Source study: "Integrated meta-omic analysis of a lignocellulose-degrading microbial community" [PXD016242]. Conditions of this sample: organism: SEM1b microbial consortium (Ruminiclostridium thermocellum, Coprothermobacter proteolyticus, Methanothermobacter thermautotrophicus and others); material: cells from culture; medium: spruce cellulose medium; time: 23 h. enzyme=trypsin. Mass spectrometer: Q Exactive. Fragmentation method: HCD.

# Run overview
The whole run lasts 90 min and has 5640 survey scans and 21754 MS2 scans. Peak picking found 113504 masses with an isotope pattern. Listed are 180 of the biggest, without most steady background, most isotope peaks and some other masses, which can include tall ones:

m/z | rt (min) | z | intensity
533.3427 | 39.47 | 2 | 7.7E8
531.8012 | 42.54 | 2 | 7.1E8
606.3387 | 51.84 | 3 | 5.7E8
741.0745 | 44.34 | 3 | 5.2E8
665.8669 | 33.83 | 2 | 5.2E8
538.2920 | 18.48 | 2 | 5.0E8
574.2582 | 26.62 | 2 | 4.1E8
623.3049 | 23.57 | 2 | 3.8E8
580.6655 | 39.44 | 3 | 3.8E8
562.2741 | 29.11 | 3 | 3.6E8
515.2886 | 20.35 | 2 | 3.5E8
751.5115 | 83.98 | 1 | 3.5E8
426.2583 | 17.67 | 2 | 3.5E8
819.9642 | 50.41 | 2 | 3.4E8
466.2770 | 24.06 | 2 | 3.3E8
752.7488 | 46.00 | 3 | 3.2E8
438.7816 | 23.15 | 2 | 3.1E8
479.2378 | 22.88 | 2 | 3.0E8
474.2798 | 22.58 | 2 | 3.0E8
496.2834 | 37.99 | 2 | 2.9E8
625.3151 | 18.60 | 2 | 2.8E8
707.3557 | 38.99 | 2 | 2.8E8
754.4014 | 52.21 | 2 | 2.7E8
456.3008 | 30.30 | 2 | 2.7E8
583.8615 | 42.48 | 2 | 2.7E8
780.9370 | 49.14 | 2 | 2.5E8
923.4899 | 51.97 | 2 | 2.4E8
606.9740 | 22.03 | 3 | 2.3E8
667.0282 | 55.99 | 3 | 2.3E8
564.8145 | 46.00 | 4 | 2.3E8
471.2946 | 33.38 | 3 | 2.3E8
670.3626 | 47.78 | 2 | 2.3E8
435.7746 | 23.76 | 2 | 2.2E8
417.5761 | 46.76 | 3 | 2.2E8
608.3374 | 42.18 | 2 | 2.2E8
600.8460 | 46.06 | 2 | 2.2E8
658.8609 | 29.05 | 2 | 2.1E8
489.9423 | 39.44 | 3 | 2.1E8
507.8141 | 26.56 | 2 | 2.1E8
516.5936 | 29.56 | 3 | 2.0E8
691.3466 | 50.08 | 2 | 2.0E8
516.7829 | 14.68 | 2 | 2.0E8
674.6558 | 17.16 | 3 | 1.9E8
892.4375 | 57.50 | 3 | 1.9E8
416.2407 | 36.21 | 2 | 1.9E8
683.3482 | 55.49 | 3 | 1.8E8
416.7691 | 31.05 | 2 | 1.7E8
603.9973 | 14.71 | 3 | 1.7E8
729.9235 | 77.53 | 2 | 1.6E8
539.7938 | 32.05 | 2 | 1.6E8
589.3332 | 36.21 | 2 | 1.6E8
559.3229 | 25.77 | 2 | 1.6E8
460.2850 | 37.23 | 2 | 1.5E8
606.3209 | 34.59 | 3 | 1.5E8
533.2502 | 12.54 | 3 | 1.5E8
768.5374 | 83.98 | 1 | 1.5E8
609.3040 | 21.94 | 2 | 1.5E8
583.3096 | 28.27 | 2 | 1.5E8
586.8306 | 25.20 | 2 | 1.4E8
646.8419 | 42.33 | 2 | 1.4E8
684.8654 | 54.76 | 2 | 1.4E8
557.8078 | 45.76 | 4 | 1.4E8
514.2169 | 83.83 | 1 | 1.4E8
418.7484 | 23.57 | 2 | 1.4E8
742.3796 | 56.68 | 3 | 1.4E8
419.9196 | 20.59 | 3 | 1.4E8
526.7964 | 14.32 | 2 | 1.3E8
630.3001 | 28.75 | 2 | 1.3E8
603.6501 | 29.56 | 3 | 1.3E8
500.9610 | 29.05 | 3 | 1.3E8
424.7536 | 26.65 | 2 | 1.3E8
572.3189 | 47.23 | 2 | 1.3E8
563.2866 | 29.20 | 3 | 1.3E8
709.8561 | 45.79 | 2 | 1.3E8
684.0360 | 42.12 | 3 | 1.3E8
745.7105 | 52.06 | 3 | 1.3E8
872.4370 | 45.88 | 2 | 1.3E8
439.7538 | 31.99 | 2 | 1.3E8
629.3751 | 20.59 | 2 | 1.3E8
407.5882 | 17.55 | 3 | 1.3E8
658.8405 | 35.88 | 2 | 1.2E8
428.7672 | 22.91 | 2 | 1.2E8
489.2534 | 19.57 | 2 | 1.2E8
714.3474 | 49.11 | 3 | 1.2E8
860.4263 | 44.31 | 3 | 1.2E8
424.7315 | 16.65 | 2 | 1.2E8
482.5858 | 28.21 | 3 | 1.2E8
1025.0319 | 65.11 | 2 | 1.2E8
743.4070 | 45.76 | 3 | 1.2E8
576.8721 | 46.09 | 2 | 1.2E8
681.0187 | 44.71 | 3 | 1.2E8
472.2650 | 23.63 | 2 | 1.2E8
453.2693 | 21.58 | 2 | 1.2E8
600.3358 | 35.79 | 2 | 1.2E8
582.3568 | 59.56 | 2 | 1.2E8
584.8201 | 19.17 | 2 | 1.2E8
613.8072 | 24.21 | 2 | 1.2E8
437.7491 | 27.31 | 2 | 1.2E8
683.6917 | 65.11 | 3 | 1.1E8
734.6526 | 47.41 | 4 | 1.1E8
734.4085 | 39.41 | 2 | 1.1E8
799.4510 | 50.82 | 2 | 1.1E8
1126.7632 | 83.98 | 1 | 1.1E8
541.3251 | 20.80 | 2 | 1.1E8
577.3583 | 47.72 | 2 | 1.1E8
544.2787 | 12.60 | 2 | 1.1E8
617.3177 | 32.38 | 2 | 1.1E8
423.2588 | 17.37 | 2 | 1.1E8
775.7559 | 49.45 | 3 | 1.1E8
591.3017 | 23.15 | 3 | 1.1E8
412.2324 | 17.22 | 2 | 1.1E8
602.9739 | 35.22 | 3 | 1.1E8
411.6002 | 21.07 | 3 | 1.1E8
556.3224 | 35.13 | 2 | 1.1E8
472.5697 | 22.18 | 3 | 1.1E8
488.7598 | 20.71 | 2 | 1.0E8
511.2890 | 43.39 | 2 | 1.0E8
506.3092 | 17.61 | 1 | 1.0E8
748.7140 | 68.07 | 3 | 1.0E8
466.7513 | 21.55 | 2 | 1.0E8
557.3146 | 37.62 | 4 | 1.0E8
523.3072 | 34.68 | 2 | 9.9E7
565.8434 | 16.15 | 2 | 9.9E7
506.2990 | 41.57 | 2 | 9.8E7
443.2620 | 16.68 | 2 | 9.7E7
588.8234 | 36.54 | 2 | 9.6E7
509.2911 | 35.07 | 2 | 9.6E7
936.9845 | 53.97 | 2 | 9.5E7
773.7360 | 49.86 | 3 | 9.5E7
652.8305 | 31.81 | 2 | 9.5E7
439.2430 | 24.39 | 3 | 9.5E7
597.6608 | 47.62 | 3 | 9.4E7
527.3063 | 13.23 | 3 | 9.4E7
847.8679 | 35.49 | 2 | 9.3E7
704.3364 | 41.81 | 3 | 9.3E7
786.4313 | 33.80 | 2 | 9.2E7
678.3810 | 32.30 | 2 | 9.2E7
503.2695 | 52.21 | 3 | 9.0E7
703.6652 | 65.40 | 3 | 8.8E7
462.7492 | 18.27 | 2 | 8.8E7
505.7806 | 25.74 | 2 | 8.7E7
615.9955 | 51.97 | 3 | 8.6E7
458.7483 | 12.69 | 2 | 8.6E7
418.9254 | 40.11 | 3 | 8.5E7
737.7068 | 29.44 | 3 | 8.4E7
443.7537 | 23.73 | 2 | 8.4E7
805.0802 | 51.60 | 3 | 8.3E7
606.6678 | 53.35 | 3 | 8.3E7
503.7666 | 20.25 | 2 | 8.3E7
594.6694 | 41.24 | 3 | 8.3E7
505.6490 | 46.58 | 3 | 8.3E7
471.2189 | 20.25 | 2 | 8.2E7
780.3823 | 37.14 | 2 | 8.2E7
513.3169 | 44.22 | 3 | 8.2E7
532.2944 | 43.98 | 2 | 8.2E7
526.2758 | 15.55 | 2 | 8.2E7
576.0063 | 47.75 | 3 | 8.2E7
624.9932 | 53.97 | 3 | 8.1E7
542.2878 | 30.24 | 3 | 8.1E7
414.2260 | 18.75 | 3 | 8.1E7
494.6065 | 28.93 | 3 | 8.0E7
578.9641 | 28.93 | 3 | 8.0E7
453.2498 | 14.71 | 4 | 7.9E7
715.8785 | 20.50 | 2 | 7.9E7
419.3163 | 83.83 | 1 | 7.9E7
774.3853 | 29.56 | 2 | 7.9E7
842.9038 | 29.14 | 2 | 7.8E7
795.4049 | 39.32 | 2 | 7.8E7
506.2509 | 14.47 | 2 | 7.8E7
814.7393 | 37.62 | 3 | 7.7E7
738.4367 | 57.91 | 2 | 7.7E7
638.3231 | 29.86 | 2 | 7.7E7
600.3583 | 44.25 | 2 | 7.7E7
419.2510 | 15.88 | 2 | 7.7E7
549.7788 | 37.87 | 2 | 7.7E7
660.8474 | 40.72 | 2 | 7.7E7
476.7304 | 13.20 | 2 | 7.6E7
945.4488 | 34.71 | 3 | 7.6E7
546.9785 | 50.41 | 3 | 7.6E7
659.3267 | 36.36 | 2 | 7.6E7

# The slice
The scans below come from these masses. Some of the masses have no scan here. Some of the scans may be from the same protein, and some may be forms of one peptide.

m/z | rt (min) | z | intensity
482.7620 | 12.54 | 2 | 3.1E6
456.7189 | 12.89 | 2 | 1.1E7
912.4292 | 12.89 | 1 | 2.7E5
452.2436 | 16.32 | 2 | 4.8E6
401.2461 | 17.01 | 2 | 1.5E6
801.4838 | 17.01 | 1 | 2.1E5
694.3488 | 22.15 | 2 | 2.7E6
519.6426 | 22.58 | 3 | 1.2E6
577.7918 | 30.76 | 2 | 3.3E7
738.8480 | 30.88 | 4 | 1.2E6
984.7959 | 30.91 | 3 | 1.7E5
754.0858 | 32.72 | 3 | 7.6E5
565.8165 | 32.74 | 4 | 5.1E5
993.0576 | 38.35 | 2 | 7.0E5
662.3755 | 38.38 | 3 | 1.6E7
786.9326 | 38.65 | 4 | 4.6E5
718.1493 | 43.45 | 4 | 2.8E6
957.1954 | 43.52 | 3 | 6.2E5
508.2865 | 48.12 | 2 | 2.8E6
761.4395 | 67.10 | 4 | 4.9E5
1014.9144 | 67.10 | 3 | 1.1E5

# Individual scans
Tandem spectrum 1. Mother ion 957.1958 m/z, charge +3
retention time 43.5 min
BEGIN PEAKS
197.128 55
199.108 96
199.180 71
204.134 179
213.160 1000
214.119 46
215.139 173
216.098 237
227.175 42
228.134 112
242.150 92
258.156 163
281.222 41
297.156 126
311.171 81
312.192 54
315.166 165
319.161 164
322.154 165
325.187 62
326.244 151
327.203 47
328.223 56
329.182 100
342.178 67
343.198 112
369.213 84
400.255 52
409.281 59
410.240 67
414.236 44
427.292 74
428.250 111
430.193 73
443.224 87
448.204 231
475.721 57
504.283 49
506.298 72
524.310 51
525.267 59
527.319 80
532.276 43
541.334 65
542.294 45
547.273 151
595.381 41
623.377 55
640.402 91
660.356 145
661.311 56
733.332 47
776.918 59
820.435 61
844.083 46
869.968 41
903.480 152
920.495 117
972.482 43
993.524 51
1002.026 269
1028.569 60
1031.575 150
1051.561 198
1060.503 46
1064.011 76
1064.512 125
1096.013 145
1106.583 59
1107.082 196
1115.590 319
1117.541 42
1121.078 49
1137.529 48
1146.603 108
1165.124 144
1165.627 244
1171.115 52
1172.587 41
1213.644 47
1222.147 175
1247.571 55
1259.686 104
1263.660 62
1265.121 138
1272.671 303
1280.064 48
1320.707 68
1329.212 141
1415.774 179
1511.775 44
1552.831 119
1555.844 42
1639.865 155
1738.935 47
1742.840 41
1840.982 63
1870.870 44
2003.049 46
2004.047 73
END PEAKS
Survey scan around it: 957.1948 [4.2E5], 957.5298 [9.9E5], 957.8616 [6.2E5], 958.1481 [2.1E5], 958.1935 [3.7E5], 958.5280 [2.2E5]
First choice: VLITNVQVYTVSHGVIDKGSVLVEDGK
Confidence: 99%
Not ruled out: nothing close
Peak labels: y2 +GK 204.134, y3 +D 319.161, y4 +E 448.204, y5 +V 547.273, y6 +L 660.356, y9 +GSV 903.480, y10 +K 1031.575, y11 +D 1146.603, y12 +I 1259.686, y14 +GV 1415.774, y15 +H 1552.831, y15++ 776.918, y16 +S 1639.865, y16++ 820.435, y17 +V 1738.935, y17++ 869.968, y18++ +T 920.495, y19 +Y 2003.049, y19++ 1002.026, y20++ +V 1051.561, y21++ +Q 1115.590, y22++ +V 1165.124, y23++ +N 1222.147, y24++ +T 1272.671, y25++ +I 1329.212, b2 +VL 213.160, b3 +I 326.244, b4 +T 427.292, b5 +N 541.334, b6 +V 640.402, y4-H2O 430.193, y21-H2O++ 1106.583, y21-NH3++ 1107.082, y24-H2O++ 1263.660, y25-NH3++ 1320.707, b4-H2O 409.281, b5-NH3 524.310, b6-NH3 623.377, internal-IT-H2O 197.128, internal-LI-CO 199.180, internal-NV 214.119, internal-IT 215.139, internal-TN 216.098, internal-LI 227.175, internal-VQ 228.134, internal-TNV-H2O 297.156, internal-ITN-H2O 311.171, internal-TNV 315.166, internal-VQV 327.203, internal-LIT 328.223, internal-ITN 329.182, internal-NVQ 342.178, internal-IDKG 414.236, internal-ITNV 428.250, internal-TNVQ 443.224, y22++ 13C 1165.627, y19 13C 2004.047
Likely interfering peptide: AGITPAQIDYVC[Carbamidomethyl]AHGTSTPLNDVIETK/3 at m/z 957.81, with b3 242.150, b4 343.198, y9 1028.569, y14 1511.775, y16 1742.840

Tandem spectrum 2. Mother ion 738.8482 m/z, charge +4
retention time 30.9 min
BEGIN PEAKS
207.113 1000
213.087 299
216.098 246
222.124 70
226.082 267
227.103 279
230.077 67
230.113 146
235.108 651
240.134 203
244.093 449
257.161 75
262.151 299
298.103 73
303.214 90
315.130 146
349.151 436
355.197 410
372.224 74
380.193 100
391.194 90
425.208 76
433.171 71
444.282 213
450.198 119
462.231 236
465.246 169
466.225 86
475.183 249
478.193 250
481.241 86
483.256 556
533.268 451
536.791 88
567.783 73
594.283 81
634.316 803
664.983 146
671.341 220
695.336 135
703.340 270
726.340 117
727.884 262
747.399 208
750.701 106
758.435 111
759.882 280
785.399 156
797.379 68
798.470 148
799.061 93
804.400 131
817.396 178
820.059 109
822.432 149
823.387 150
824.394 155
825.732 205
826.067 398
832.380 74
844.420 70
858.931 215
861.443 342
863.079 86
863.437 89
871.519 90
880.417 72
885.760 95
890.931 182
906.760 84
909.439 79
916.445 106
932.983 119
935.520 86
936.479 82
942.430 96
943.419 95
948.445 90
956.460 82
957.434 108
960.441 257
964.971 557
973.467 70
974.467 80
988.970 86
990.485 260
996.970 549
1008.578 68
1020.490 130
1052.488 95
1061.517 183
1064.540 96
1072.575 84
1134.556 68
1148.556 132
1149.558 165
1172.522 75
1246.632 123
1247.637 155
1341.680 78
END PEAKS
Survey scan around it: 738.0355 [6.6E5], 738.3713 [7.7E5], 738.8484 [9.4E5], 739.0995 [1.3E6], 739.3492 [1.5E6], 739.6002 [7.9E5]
First choice: YANEPEKQPDFDLGM[Oxidation]EHLC[Carbamidomethyl]M[Oxidation]VLRK
Confidence: 99%
Not ruled out: nothing close
Peak labels: y2 +RK 303.214, y6 822.432, y7 +L 935.520, y8 +H 1072.575, y8++ 536.791, y11++ +GM[Oxidation]E 703.340, y12++ +L 759.882, y13++ +D 817.396, y14++ +F 890.931, y14+++ 594.283, y15++ +D 948.445, y16++ +P 996.970, y16+++ 664.983, y20+++ 825.732, y22+++ +NE 906.760, b2 +YA 235.108, b3 +N 349.151, b4 +E 478.193, b7 +PEK 832.380, b8 +Q 960.441, b10 +PD 1172.522, y6-CH4SO 758.435, y7-CH4SO 871.519, y8-CH4SO 1008.578, y11-CH4SO 1341.680, y11-CH4SO++ 671.341, y12-CH4SO++ 727.884, y13-CH4SO++ 785.399, y14-CH4SO++ 858.931, y15-CH4SO++ 916.445, y16-CH4SO++ 964.971, y17-NH3++ 1052.488, b8-H2O 942.430, b8-NH3 943.419, a2 207.113, a4 450.198, internal-ANE 315.130, internal-PEK 355.197, internal-PDFD 475.183, internal-PEKQ 483.256, internal-PEKQPD 695.336, y20+++ 13C 826.067
Likely interfering peptide: LEHTINNLGASAENLTAAESR/3 at m/z 737.71, with y2 262.151, b3 380.193, y3 391.194, y4 462.231, b4 481.241, y5 533.268, y6 634.316, y7 747.399, y8 861.443, y9 990.485, y10 1061.517, y11 1148.556

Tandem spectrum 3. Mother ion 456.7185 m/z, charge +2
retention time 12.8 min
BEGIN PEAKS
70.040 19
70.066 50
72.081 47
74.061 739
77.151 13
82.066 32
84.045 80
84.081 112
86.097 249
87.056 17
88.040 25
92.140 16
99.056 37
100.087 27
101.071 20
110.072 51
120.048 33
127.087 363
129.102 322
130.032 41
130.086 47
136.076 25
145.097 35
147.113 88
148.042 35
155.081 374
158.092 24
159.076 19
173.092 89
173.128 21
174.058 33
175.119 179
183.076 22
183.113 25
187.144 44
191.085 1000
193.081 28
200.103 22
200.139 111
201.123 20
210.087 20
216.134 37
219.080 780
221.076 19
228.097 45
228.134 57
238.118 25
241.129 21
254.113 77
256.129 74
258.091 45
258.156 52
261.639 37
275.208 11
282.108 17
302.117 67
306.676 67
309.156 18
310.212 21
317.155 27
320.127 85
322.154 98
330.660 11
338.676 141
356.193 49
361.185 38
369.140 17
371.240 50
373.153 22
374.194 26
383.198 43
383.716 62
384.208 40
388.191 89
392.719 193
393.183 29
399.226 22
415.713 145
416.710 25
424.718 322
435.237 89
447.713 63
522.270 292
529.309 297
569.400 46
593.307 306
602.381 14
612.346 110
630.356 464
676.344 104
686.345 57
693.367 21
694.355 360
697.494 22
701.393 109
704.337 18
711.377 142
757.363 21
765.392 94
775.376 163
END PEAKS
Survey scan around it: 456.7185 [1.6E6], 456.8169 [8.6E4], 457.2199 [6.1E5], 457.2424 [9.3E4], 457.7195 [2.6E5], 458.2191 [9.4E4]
First choice: M[Oxidation]ATASLM[Oxidation]R
Confidence: 99%
Not ruled out: nothing close
Peak labels: y1 +R 175.119, y2 +M[Oxidation] 322.154, y3 +L 435.237, y4 +S 522.270, y4++ 261.639, y5 +A 593.307, y6 +T 694.355, y7 +A 765.392, y7++ 383.198, b2 +M[Oxidation]A 219.080, b3 +T 320.127, y1-NH3 158.092, y2-CH4SO 258.156, y3-CH4SO 371.240, y5-CH4SO 529.309, y6-CH4SO 630.356, y6-H2O 676.344, y6-H2O++ 338.676, y7-CH4SO 701.393, y7-H2O++ 374.194, b2-CH4SO 155.081, b3-CH4SO 256.129, b3-H2O 302.117, b4-H2O 373.153, a1 120.048, a2 191.085, parent-CH4SO++ 424.718, parent-H2O++ 447.713, immonium T 74.061, immonium L/I 86.097

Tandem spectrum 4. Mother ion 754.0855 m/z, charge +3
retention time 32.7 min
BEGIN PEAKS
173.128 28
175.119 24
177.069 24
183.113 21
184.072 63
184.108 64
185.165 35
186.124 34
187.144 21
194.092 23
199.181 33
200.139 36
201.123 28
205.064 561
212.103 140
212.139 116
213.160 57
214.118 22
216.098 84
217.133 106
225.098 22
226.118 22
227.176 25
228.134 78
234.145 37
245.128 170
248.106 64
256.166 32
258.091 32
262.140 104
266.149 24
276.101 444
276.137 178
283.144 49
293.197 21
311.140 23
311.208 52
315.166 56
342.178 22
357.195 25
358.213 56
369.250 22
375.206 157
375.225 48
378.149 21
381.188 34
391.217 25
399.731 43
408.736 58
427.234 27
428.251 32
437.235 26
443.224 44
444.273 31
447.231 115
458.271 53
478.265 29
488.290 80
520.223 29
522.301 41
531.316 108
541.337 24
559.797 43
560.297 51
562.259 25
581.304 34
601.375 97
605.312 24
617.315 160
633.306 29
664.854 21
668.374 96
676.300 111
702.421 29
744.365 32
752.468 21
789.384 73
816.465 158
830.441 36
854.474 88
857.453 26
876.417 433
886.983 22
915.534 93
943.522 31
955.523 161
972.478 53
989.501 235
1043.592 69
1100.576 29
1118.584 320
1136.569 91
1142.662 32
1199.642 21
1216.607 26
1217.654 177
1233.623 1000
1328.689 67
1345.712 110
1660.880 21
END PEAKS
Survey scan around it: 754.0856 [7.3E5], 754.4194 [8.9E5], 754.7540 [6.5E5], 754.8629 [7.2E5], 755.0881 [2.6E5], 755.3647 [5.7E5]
First choice: M[Oxidation]KVLITNVQVYTVSHGVIDK
Confidence: 99%
Not ruled out: nothing close
Peak labels: y2 +DK 262.140, y3 +I 375.225, y5 +GV 531.316, y6 +H 668.374, y8 +VS 854.474, y9 +T 955.523, y9++ 478.265, y10 +Y 1118.584, y10++ 559.797, y11 +V 1217.654, y12 +Q 1345.712, y15++ +TNV 830.441, y16++ +I 886.983, b2 +M[Oxidation]K 276.137, b3 +V 375.206, b4 +L 488.290, b5 +I 601.375, b6 +T 702.421, b7 +N 816.465, b7++ 408.736, b8 +V 915.534, b8++ 458.271, b9 +Q 1043.592, b9++ 522.301, b10 +V 1142.662, b17++ 943.522, y10-H2O 1100.576, y11-H2O 1199.642, y12-NH3 1328.689, b2-CH4SO 212.139, b3-CH4SO 311.208, b3-H2O 357.195, b7-CH4SO 752.468, b7-H2O++ 399.731, internal-TNV 315.166, internal-NVQ 342.178, internal-VSHG 381.188, internal-ITNV 428.251, internal-TNVQ 443.224, y10++ 13C 560.297

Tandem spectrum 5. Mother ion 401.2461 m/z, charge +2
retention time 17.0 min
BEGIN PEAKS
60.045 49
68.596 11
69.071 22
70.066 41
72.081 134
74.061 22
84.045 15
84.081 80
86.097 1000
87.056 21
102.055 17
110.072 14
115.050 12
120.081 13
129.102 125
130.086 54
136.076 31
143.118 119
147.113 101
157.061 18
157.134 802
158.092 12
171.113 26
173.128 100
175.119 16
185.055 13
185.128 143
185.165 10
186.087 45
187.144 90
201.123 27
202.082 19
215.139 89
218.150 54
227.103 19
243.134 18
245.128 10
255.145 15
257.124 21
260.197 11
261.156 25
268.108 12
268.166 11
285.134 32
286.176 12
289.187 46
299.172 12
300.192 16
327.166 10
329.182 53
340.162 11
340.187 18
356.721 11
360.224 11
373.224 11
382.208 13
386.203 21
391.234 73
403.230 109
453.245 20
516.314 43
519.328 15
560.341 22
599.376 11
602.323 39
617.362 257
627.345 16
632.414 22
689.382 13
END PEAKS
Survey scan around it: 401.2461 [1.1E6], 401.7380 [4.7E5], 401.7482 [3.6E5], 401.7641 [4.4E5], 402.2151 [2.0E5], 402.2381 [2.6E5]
First choice: AITINAAK
Confidence: 95%
Not ruled out: nothing close
Peak labels: y1 +K 147.113, y2 +A 218.150, y3 +A 289.187, y4 +N 403.230, y5 +I 516.314, y6 +T 617.362, b2 +AI 185.128, b3 +T 286.176, y1-H2O 129.102, y1-NH3 130.086, y2-NH3 201.123, y4-NH3 386.203, y7-H2O++ 356.721, b3-H2O 268.166, a2 157.134, internal-NA-CO 158.092, internal-NA 186.087, internal-IT-CO 187.144, internal-IT 215.139, internal-NAA 257.124, internal-INA 299.172, internal-TIN 329.182, immonium T 74.061, immonium K-NH3 84.081, immonium L/I 86.097, immonium N 87.056

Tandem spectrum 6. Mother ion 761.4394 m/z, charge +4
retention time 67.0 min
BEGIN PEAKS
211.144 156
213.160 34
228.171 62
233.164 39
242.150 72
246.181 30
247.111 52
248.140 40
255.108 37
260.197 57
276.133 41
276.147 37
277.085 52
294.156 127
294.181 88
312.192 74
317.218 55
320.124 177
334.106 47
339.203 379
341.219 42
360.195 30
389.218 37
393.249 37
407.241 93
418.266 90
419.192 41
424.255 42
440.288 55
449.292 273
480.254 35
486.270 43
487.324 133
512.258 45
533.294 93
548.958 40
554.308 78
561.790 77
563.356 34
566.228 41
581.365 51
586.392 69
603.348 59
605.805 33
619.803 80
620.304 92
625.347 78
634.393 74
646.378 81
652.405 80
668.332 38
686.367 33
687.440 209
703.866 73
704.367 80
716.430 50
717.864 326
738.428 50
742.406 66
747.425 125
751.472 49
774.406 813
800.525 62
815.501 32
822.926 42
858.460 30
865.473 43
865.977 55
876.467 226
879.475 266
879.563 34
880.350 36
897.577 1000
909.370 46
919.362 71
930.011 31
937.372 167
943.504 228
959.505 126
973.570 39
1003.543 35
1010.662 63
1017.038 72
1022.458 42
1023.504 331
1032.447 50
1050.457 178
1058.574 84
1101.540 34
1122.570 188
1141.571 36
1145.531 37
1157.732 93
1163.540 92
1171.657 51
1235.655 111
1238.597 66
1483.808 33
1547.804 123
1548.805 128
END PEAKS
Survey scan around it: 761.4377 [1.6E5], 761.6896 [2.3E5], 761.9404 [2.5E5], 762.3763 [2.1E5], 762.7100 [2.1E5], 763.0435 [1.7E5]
First choice: HGVLFAIM[Oxidation]TDHPVIPIQFLPLTVGLAVK
Confidence: 99%
Not ruled out: nothing close
Peak labels: y2 +VK 246.181, y3 +A 317.218, y5 +GL 487.324, y6 +V 586.392, y7 +T 687.440, y8 +L 800.525, y9 +P 897.577, y9++ 449.292, y10 +L 1010.662, y11 +F 1157.732, b3 +HGV 294.156, b4 +L 407.241, b5 +F 554.308, b6 +A 625.347, b7 +I 738.428, b10 +M[Oxidation]TD 1101.540, b11 +H 1238.597, b11++ 619.803, b12++ +P 668.332, b13++ +V 717.864, b14 +I 1547.804, b14++ 774.406, b15++ +P 822.926, b15+++ 548.958, b16++ +I 879.475, b17++ +Q 943.504, b18++ +F 1017.038, y2-H2O 228.171, y9-H2O 879.563, y9-H2O++ 440.288, y12-H2O++ 634.393, b3-H2O 276.147, b14-CH4SO 1483.808, internal-IP 211.144, internal-VL 213.160, internal-IQ 242.150, internal-QF-CO 248.140, internal-QF 276.133, internal-PLT-H2O 294.181, internal-PLT 312.192, internal-PIQ 339.203, internal-VGLA 341.219, internal-IQF 389.218, internal-PIQF 486.270, internal-PLTVGL 581.365, b11++ 13C 620.304, b14 13C 1548.805

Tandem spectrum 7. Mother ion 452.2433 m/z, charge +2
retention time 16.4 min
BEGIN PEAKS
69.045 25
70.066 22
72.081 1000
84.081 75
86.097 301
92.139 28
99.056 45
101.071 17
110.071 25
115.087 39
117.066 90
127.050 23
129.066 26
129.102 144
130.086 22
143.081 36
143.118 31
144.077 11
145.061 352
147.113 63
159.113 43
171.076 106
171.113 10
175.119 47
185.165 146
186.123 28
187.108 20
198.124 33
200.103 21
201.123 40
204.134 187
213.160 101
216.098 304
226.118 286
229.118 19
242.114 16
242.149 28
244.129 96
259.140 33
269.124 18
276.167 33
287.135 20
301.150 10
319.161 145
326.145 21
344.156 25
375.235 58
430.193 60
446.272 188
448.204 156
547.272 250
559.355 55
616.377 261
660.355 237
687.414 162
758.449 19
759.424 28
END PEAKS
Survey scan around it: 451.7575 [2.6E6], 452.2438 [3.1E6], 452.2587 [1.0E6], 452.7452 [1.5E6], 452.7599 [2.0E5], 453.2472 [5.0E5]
Relative to scan 1, this peptide measures about 1966.09 Da lighter. Shared peaks include scan 1's y2, y3, y4, y5 and y6.
First choice: GSVLVEDGK
Confidence: 99%
Not ruled out: nothing close
Peak labels: y1 +K 147.113, y2 +G 204.134, y3 +D 319.161, y4 +E 448.204, y5 +V 547.272, y6 +L 660.355, y7 +V 759.424, b2 +GS 145.061, b3 +V 244.129, y1-H2O 129.102, y1-NH3 130.086, y2-H2O 186.123, y2-NH3 187.108, y3-H2O 301.150, y4-H2O 430.193, b2-H2O 127.050, b3-H2O 226.118, a2 117.066, internal-VL-CO 185.165, internal-VE-CO 201.123, internal-VL 213.160, internal-VE 229.118, immonium V 72.081, immonium K-NH3 84.081, immonium L/I 86.097

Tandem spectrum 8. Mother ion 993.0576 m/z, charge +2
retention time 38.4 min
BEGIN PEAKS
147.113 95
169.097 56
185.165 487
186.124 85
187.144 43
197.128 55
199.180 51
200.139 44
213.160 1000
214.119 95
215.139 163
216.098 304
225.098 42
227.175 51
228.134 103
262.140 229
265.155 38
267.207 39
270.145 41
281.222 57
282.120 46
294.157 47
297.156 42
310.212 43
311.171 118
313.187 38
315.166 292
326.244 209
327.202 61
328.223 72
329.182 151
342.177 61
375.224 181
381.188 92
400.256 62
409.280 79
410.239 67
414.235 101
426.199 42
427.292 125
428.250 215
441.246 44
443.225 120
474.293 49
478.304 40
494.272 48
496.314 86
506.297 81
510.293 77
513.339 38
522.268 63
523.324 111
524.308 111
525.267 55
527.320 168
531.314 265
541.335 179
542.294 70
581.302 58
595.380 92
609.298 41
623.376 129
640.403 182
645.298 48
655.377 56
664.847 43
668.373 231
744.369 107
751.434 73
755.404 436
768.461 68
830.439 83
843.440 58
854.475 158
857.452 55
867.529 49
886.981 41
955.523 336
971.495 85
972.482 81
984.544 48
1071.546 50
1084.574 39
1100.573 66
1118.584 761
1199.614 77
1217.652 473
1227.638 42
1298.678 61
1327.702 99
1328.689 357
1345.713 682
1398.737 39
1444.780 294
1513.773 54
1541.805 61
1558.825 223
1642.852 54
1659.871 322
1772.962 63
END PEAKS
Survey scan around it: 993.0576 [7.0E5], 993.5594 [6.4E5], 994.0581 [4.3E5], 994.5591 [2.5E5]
Compared with scan 1, this peptide measures about 884.46 Da lighter. The peaks in common include scan 1's b2, b3, b4, b5 and b6. Moved by the same mass: scan 1's y10 to 147.113 (y1 here), y11 to 262.140 (y2 here), y12 to 375.224 (y3 here), y14 to 531.314 (y5 here), y15 to 668.373 (y6 here).
First choice: VLITNVQVYTVSHGVIDK
Confidence: 99%
Not ruled out: nothing close
Peak labels: y1 +K 147.113, y2 +D 262.140, y3 +I 375.224, y4 +V 474.293, y5 +G 531.314, y6 +H 668.373, y7 +S 755.404, y8 +V 854.475, y9 +T 955.523, y10 +Y 1118.584, y11 +V 1217.652, y12 +Q 1345.713, y13 +V 1444.780, y14 +N 1558.825, y15 +T 1659.871, y15++ 830.439, y16 +I 1772.962, y16++ 886.981, b2 +VL 213.160, b3 +I 326.244, b4 +T 427.292, b5 +N 541.335, b6 +V 640.403, b7 +Q 768.461, b8 +V 867.529, y10-H2O 1100.573, y12-H2O 1327.702, y12-NH3 1328.689, y12-NH3++ 664.847, y14-NH3 1541.805, y15-NH3 1642.852, b4-H2O 409.280, b5-H2O 523.324, b5-NH3 524.308, b6-NH3 623.376, b7-NH3 751.434, a2 185.165, a5 513.339, parent-NH3++ 984.544, internal-NV-CO 186.124, internal-IT-CO 187.144, internal-IT-H2O 197.128, internal-LI-CO 199.180, internal-VQ-CO 200.139, internal-NV 214.119, internal-IT 215.139, internal-TN 216.098, internal-SH 225.098, internal-LI 227.175, internal-VQ 228.134, internal-SHG 282.120, internal-HGV 294.157, internal-TNV-H2O 297.156, internal-LIT-H2O 310.212, internal-ITN-H2O 311.171, internal-TNV 315.166, internal-VQV 327.202, internal-LIT 328.223, internal-ITN 329.182, internal-NVQ 342.177, internal-VSHG 381.188, internal-ITNV 428.250, internal-NVQV 441.246, internal-TNVQ 443.225

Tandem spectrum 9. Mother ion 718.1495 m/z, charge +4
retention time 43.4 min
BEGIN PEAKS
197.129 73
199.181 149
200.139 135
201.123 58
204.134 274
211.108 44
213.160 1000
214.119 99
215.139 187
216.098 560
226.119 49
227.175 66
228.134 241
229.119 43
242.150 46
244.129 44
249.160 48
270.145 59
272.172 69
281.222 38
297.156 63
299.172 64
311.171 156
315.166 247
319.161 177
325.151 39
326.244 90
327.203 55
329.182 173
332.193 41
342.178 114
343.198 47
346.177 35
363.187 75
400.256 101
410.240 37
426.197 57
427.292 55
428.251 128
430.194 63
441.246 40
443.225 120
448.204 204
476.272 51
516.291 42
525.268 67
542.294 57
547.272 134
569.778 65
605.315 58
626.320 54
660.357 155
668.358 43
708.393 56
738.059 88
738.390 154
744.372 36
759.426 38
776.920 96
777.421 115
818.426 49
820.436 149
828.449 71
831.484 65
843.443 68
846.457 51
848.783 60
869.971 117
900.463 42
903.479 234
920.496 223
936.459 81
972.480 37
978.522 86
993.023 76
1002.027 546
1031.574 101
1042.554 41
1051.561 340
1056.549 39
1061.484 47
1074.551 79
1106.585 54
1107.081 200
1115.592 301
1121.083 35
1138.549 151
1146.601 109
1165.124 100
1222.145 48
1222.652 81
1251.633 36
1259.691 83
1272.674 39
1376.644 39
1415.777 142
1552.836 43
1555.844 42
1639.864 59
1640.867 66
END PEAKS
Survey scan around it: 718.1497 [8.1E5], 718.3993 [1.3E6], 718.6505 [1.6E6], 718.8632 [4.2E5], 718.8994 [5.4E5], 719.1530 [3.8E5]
The same neutral mass as scan 1, in a different charge state and at about the same time. Shared peaks include that scan's y17++, y18++, y19++, y20++, y21++, y22++, y23++ and y24++.
First choice: VLITNVQVYTVSHGVIDKGSVLVEDGK
Confidence: 99%
Not ruled out: nothing close
Peak labels: y2 +GK 204.134, y3 +D 319.161, y4 +E 448.204, y5 +V 547.272, y6 +L 660.357, y7 +V 759.426, y8 +S 846.457, y9 +G 903.479, y10 +K 1031.574, y10++ 516.291, y11 +D 1146.601, y12 +I 1259.691, y14 +GV 1415.777, y14++ 708.393, y15 +H 1552.836, y15++ 776.920, y16 +S 1639.864, y16++ 820.436, y17++ +V 869.971, y18++ +T 920.496, y19++ +Y 1002.027, y19+++ 668.358, y20++ +V 1051.561, y21++ +Q 1115.592, y22++ +V 1165.124, y23++ +N 1222.145, y24++ +T 1272.674, y24+++ 848.783, b2 +VL 213.160, b3 +I 326.244, b4 +T 427.292, y4-H2O 430.194, y8-H2O 828.449, y19-H2O++ 993.023, y20-H2O++ 1042.554, y21-H2O++ 1106.585, y21-NH3++ 1107.081, internal-IT-H2O 197.129, internal-LI-CO 199.181, internal-VQ-CO 200.139, internal-TV 201.123, internal-NV 214.119, internal-IT 215.139, internal-TN 216.098, internal-LI 227.175, internal-VQ 228.134, internal-ID 229.119, internal-DK 244.129, internal-TNV-H2O 297.156, internal-ITN-H2O 311.171, internal-TNV 315.166, internal-VQV 327.203, internal-ITN 329.182, internal-NVQ 342.178, internal-ITNV 428.251, internal-NVQV 441.246, internal-TNVQ 443.225, y15++ 13C 777.421, y23++ 13C 1222.652, y16 13C 1640.867

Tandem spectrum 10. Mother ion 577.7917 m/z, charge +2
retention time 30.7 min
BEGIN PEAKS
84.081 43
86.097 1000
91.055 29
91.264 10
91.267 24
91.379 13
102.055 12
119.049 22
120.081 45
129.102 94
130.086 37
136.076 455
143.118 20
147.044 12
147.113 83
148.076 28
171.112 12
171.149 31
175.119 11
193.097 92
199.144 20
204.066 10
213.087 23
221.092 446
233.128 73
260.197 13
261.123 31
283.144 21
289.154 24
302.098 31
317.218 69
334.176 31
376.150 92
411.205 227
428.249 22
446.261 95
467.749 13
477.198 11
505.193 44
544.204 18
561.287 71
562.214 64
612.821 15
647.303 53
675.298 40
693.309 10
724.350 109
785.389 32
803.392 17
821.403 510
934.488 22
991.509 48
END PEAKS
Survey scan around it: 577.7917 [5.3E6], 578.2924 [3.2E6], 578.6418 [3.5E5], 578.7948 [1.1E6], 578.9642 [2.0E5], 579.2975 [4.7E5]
First choice: YGLPYDEGIK
Confidence: 99%
Not ruled out: nothing close
Peak labels: y1 +K 147.113, y2 +I 260.197, y3 +G 317.218, y4 +E 446.261, y5 +D 561.287, y6 +Y 724.350, y7 +P 821.403, y7++ 411.205, y8 +L 934.488, y8++ 467.749, y9 +G 991.509, b2 +YG 221.092, b3 +L 334.176, y1-H2O 129.102, y1-NH3 130.086, y4-H2O 428.249, y7-H2O 803.392, a2 193.097, internal-GL-CO 143.118, internal-GL 171.112, internal-PY-CO 233.128, internal-PY 261.123, internal-DEG 302.098, internal-PYD 376.150, internal-PYDE 505.193, internal-PYDEG 562.214, internal-PYDEGI 675.298, immonium K-NH3 84.081, immonium L/I 86.097, immonium E 102.055, immonium Y 136.076

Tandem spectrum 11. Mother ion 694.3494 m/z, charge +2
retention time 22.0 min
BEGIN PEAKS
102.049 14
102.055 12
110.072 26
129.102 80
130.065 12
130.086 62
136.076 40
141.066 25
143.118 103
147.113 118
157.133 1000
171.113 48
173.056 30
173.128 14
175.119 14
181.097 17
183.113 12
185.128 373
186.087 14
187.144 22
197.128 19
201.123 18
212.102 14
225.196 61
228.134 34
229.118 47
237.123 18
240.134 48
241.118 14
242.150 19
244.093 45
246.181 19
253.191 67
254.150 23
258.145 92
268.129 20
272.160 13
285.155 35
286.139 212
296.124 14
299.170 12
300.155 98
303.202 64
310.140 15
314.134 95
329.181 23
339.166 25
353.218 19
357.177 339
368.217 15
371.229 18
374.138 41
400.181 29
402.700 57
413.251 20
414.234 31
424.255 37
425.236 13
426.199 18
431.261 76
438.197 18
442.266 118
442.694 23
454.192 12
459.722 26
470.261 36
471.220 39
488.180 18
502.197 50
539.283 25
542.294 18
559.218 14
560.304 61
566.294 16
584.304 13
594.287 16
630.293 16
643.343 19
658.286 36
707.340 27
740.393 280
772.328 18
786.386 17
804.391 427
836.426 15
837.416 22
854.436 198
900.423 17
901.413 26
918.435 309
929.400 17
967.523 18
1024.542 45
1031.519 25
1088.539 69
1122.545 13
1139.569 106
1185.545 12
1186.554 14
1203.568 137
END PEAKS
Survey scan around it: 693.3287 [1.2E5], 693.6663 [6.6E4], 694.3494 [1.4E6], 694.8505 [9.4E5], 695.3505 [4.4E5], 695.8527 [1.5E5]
First choice: AIDGINPM[Oxidation]EQGVK
Confidence: 99%
Not ruled out: nothing close
Peak labels: y1 +K 147.113, y2 +V 246.181, y3 +G 303.202, y4 +Q 431.261, y5 +E 560.304, y6 +M[Oxidation] 707.340, y7 +P 804.391, y7++ 402.700, y8 +N 918.435, y8++ 459.722, y9 +I 1031.519, y10 +G 1088.539, y11 +D 1203.568, b2 +AI 185.128, b3 +D 300.155, b4 +G 357.177, b5 +I 470.261, b6 +N 584.304, y1-H2O 129.102, y1-NH3 130.086, y4-H2O 413.251, y4-NH3 414.234, y5-H2O 542.294, y6-CH4SO 643.343, y7-CH4SO 740.393, y7-H2O 786.386, y8-CH4SO 854.436, y8-H2O 900.423, y8-NH3 901.413, y9-CH4SO 967.523, y10-CH4SO 1024.542, y11-CH4SO 1139.569, b4-H2O 339.166, b6-H2O 566.294, a2 157.133, a3 272.160, a4 329.181, a5 442.266, internal-GI-CO 143.118, internal-GI 171.113, internal-DG 173.056, internal-QG 186.087, internal-ID-CO 201.123, internal-NP 212.102, internal-IN 228.134, internal-ID 229.118, internal-GIN 285.155, internal-IDG 286.139, internal-PM[Oxidation]E 374.138, internal-DGIN 400.181, internal-NPM[Oxidation]E 488.180, internal-PM[Oxidation]EQ 502.197, internal-PM[Oxidation]EQG 559.218, internal-PM[Oxidation]EQGV 658.286, immonium E 102.055

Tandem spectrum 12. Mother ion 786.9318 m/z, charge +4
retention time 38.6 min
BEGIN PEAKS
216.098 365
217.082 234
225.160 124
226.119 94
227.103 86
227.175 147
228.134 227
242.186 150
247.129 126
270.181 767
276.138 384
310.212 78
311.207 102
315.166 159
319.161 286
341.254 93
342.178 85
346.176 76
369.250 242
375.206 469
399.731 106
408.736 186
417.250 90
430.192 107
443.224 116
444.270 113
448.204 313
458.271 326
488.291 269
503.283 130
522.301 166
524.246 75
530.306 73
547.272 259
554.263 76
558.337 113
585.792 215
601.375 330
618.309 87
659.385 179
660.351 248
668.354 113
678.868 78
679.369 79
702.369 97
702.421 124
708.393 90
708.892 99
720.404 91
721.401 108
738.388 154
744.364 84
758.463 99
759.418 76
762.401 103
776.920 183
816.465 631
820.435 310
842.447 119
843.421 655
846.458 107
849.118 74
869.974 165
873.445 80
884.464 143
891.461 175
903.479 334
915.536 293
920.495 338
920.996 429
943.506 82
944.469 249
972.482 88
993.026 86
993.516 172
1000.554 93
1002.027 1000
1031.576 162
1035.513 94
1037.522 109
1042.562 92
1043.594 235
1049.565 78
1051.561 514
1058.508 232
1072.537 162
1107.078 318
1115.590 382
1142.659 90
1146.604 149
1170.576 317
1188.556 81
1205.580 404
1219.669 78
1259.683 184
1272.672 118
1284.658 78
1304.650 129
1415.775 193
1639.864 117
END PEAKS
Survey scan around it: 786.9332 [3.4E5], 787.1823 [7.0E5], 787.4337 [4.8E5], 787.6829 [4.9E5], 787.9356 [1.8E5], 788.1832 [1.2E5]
Compared with scan 4, the neutral mass is about 884.46 Da heavier. Recurring here: that scan's b7, b7++, b8, b8++, b9, b9++, b10 and b17++. Moved by the same mass, divided by the ion's charge: that scan's y2 to 1146.604 (y11 here), y3 to 1259.683 (y12 here), y5 to 1415.775 (y14 here), y9++ to 920.495 (y18++ here), y10++ to 1002.027 (y19++ here).
First choice: M[Oxidation]KVLITNVQVYTVSHGVIDKGSVLVEDGK
Confidence: 99%
Not ruled out: nothing close
Peak labels: y3 +DGK 319.161, y4 +E 448.204, y5 +V 547.272, y6 +L 660.351, y7 +V 759.418, y8 +S 846.458, y9 +G 903.479, y10 +K 1031.576, y11 +D 1146.604, y12 +I 1259.683, y14 +GV 1415.775, y14++ 708.393, y15++ +H 776.920, y16 +S 1639.864, y16++ 820.435, y17++ +V 869.974, y18++ +T 920.495, y19++ +Y 1002.027, y19+++ 668.354, y20++ +V 1051.561, y21++ +Q 1115.590, y24++ +TNV 1272.672, b2 +M[Oxidation]K 276.138, b3 +V 375.206, b4 +L 488.291, b5 +I 601.375, b6 +T 702.421, b7 +N 816.465, b7++ 408.736, b8 +V 915.536, b8++ 458.271, b9 +Q 1043.594, b9++ 522.301, b10 +V 1142.659, b17++ 943.506, y4-H2O 430.192, y19-H2O++ 993.026, y19-NH3++ 993.516, y20-H2O++ 1042.562, y21-NH3++ 1107.078, b3-CH4SO 311.207, b7-H2O++ 399.731, internal-TN 216.098, internal-LI 227.175, internal-VQ 228.134, internal-GVI 270.181, internal-TNV 315.166, internal-KVL 341.254, internal-NVQ 342.178, internal-TNVQ 443.224, y14++ 13C 708.892, y18++ 13C 920.996

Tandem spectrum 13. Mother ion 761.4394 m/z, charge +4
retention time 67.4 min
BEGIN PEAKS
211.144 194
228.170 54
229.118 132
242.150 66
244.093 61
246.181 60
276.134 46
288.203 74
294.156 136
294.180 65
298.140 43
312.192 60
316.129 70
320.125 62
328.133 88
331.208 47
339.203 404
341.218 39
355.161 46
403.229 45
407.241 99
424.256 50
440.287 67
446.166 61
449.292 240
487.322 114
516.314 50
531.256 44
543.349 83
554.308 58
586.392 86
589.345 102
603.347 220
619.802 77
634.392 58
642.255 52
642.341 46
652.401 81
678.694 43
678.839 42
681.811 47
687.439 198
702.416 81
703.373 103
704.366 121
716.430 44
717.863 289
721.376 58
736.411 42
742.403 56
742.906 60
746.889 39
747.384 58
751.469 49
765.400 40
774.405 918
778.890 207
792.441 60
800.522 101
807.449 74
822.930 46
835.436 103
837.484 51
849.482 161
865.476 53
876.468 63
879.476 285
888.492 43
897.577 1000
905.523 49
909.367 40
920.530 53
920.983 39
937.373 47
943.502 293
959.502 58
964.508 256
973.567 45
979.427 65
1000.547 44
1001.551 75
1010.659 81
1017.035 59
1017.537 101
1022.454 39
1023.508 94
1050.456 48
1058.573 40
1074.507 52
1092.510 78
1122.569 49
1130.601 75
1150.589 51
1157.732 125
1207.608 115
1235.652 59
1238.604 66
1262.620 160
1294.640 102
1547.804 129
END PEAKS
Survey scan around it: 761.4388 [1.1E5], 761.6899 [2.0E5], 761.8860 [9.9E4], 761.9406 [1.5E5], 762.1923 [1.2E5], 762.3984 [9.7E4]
Same precursor as scan 6 and at about the same time. Recurring here: that scan's y5, y6, y7, y8, y9, y9++, y10 and y11.
First choice: HGVLFAIM[Oxidation]TDHPVIPIQFLPLTVGLAVK
Confidence: 99%
Not ruled out: nothing close
Peak labels: y2 +VK 246.181, y5 +GLA 487.322, y6 +V 586.392, y7 +T 687.439, y8 +L 800.522, y9 +P 897.577, y9++ 449.292, y10 +L 1010.659, y11 +F 1157.732, b3 +HGV 294.156, b4 +L 407.241, b5 +F 554.308, b11 1238.604, b11++ 619.802, b13++ +PV 717.863, b14 +I 1547.804, b14++ 774.405, b15++ +P 822.930, b16++ +I 879.476, b17++ +Q 943.502, b18++ +F 1017.035, y2-H2O 228.170, y9-H2O++ 440.287, y12-H2O++ 634.392, b14-H2O++ 765.400, internal-IP 211.144, internal-IQ 242.150, internal-QF 276.134, internal-PLT-H2O 294.180, internal-PLT 312.192, internal-PIQ 339.203, internal-VGLA 341.218, b18++ 13C 1017.537

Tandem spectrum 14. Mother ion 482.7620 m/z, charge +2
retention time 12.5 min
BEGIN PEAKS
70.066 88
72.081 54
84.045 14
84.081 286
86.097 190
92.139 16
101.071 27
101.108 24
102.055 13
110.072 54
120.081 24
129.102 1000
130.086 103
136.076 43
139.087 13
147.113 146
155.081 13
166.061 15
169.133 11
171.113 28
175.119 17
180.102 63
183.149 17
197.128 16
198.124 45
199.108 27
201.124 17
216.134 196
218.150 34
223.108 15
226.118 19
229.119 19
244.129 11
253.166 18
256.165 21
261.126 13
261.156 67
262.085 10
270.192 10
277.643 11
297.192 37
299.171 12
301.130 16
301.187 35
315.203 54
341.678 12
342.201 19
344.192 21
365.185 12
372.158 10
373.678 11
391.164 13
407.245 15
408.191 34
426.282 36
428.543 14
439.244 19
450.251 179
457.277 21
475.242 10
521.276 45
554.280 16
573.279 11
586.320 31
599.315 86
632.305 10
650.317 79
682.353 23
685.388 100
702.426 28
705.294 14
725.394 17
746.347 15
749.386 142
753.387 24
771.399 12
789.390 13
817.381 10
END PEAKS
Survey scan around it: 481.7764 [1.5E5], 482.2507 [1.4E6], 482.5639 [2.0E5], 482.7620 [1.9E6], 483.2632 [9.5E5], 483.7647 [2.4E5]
First choice: SKVELM[Oxidation]NK
Confidence: 99%
Not ruled out: nothing close
Peak labels: y1 +K 147.113, y2 +N 261.156, y3 +M[Oxidation] 408.191, y4 +L 521.276, y5 +E 650.317, y6 +V 749.386, y7++ +K 439.244, b2 +SK 216.134, b3 +V 315.203, y1-H2O 129.102, y1-NH3 130.086, y2-NH3 244.129, y3-CH4SO 344.192, y3-NH3 391.164, y4-CH4SO 457.277, y5-CH4SO 586.320, y5-H2O 632.305, y6-CH4SO 685.388, y7-CH4SO++ 407.245, b2-H2O 198.124, b2-NH3 199.108, b3-H2O 297.192, internal-VEL 342.201, immonium V 72.081, immonium E-H2O 84.045, immonium K-NH3 84.081, immonium L/I 86.097, immonium K 101.108, immonium E 102.055

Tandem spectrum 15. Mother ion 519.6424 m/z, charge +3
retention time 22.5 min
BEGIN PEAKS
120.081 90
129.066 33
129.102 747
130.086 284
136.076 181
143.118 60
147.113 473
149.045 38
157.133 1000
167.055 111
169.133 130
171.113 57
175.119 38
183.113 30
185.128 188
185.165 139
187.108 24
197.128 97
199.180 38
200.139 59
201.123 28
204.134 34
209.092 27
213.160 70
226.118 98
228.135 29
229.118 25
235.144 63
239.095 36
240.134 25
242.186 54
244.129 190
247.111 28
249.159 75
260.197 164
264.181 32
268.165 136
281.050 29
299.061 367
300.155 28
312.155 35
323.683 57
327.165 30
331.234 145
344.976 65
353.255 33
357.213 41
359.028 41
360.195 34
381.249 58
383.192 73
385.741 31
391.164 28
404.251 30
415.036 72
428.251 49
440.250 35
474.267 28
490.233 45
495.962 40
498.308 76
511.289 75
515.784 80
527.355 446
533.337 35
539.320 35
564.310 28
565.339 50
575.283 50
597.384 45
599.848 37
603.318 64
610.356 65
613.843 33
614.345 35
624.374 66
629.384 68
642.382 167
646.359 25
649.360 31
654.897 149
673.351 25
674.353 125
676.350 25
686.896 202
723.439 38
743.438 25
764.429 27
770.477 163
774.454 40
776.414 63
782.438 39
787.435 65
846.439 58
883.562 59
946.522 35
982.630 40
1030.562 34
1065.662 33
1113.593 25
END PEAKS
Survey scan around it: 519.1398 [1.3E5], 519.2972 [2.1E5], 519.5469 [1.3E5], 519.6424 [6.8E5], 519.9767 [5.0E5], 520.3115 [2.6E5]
First choice: AIDKM[Oxidation]VIKDPVALK
Confidence: 99%
Not ruled out: nothing close
Peak labels: y1 +K 147.113, y2 +L 260.197, y3 +A 331.234, y5 +PV 527.355, y5++ 264.181, y6 +D 642.382, y7 +K 770.477, y7++ 385.741, y8 +I 883.562, y9 +V 982.630, y10++ +M[Oxidation] 565.339, y11++ +K 629.384, y12++ +D 686.896, y13++ +I 743.438, y13+++ 495.962, b2 +AI 185.128, b3 +D 300.155, b4 +K 428.251, b5 +M[Oxidation] 575.283, b6 +V 674.353, b7 +I 787.435, b9 +KD 1030.562, b9++ 515.784, b10++ +P 564.310, b11++ +V 613.843, b12++ +A 649.360, y1-H2O 129.102, y1-NH3 130.086, y2-H2O 242.186, y6-H2O 624.374, y10-CH4SO 1065.662, y10-CH4SO++ 533.337, y11-CH4SO++ 597.384, y12-CH4SO++ 654.897, b5-CH4SO 511.289, b6-CH4SO 610.356, b7-CH4SO 723.439, a2 157.133, a6 646.359, parent-CH4SO+++ 498.308, internal-VA-CO 143.118, internal-PV-CO 169.133, internal-VA 171.113, internal-VI-CO 185.165, internal-PV 197.128, internal-ID-CO 201.123, internal-VI 213.160, internal-ID 229.118, internal-DK 244.129, internal-M[Oxidation]V 247.111, internal-PVA 268.165, internal-DPV 312.155, internal-IDK 357.213, internal-M[Oxidation]VI 360.195, internal-PVAL 381.249, internal-DPVA 383.192, internal-DKM[Oxidation] 391.164, internal-KDPV 440.250, internal-DKM[Oxidation]V 490.233, b11++ 13C 614.345

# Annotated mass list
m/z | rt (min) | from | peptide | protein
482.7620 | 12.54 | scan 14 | SKVELM[Oxidation]NK | Dihydroorotase (B5Y7H5)
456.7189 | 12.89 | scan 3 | M[Oxidation]ATASLM[Oxidation]R | Dihydroorotase (B5Y7H5)
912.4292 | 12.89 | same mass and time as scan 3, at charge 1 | M[Oxidation]ATASLM[Oxidation]R | Dihydroorotase (B5Y7H5)
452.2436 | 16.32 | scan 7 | GSVLVEDGK | Dihydroorotase (B5Y7H5)
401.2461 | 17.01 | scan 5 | AITINAAK | Dihydroorotase (B5Y7H5)
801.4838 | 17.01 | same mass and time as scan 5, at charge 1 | AITINAAK | Dihydroorotase (B5Y7H5)
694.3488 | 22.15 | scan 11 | AIDGINPM[Oxidation]EQGVK | Dihydroorotase (B5Y7H5)
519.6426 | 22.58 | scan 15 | AIDKM[Oxidation]VIKDPVALK | Dihydroorotase (B5Y7H5)
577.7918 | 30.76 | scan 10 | YGLPYDEGIK | Dihydroorotase (B5Y7H5)
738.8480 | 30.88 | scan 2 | YANEPEKQPDFDLGM[Oxidation]EHLC[Carbamidomethyl]M[Oxidation]VLRK | Dihydroorotase (B5Y7H5)
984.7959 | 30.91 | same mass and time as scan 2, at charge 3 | YANEPEKQPDFDLGM[Oxidation]EHLC[Carbamidomethyl]M[Oxidation]VLRK | Dihydroorotase (B5Y7H5)
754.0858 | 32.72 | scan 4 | M[Oxidation]KVLITNVQVYTVSHGVIDK | Dihydroorotase (B5Y7H5)
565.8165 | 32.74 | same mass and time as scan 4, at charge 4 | M[Oxidation]KVLITNVQVYTVSHGVIDK | Dihydroorotase (B5Y7H5)
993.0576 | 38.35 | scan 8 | VLITNVQVYTVSHGVIDK | Dihydroorotase (B5Y7H5)
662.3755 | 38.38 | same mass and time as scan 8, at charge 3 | VLITNVQVYTVSHGVIDK | Dihydroorotase (B5Y7H5)
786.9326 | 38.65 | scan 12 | M[Oxidation]KVLITNVQVYTVSHGVIDKGSVLVEDGK | Dihydroorotase (B5Y7H5)
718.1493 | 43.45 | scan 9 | VLITNVQVYTVSHGVIDKGSVLVEDGK | Dihydroorotase (B5Y7H5)
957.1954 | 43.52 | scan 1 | VLITNVQVYTVSHGVIDKGSVLVEDGK | Dihydroorotase (B5Y7H5)
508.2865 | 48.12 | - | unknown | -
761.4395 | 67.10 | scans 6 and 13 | HGVLFAIM[Oxidation]TDHPVIPIQFLPLTVGLAVK | Dihydroorotase (B5Y7H5)
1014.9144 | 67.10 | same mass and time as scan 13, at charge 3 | HGVLFAIM[Oxidation]TDHPVIPIQFLPLTVGLAVK | Dihydroorotase (B5Y7H5)

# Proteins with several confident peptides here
- Scans 1, 2, 3, 4, 5, 6, 7, 8, 9, 10, 11, 12, 13, 14 and 15: 13 peptides of Dihydroorotase (COPRO5265_0356, B5Y7H5, Coprothermobacter proteolyticus). These scans cover residues 1-29, 91-103, 136-149, 171-178, 194-217, 277-284 and 295-340 of its 388 residues.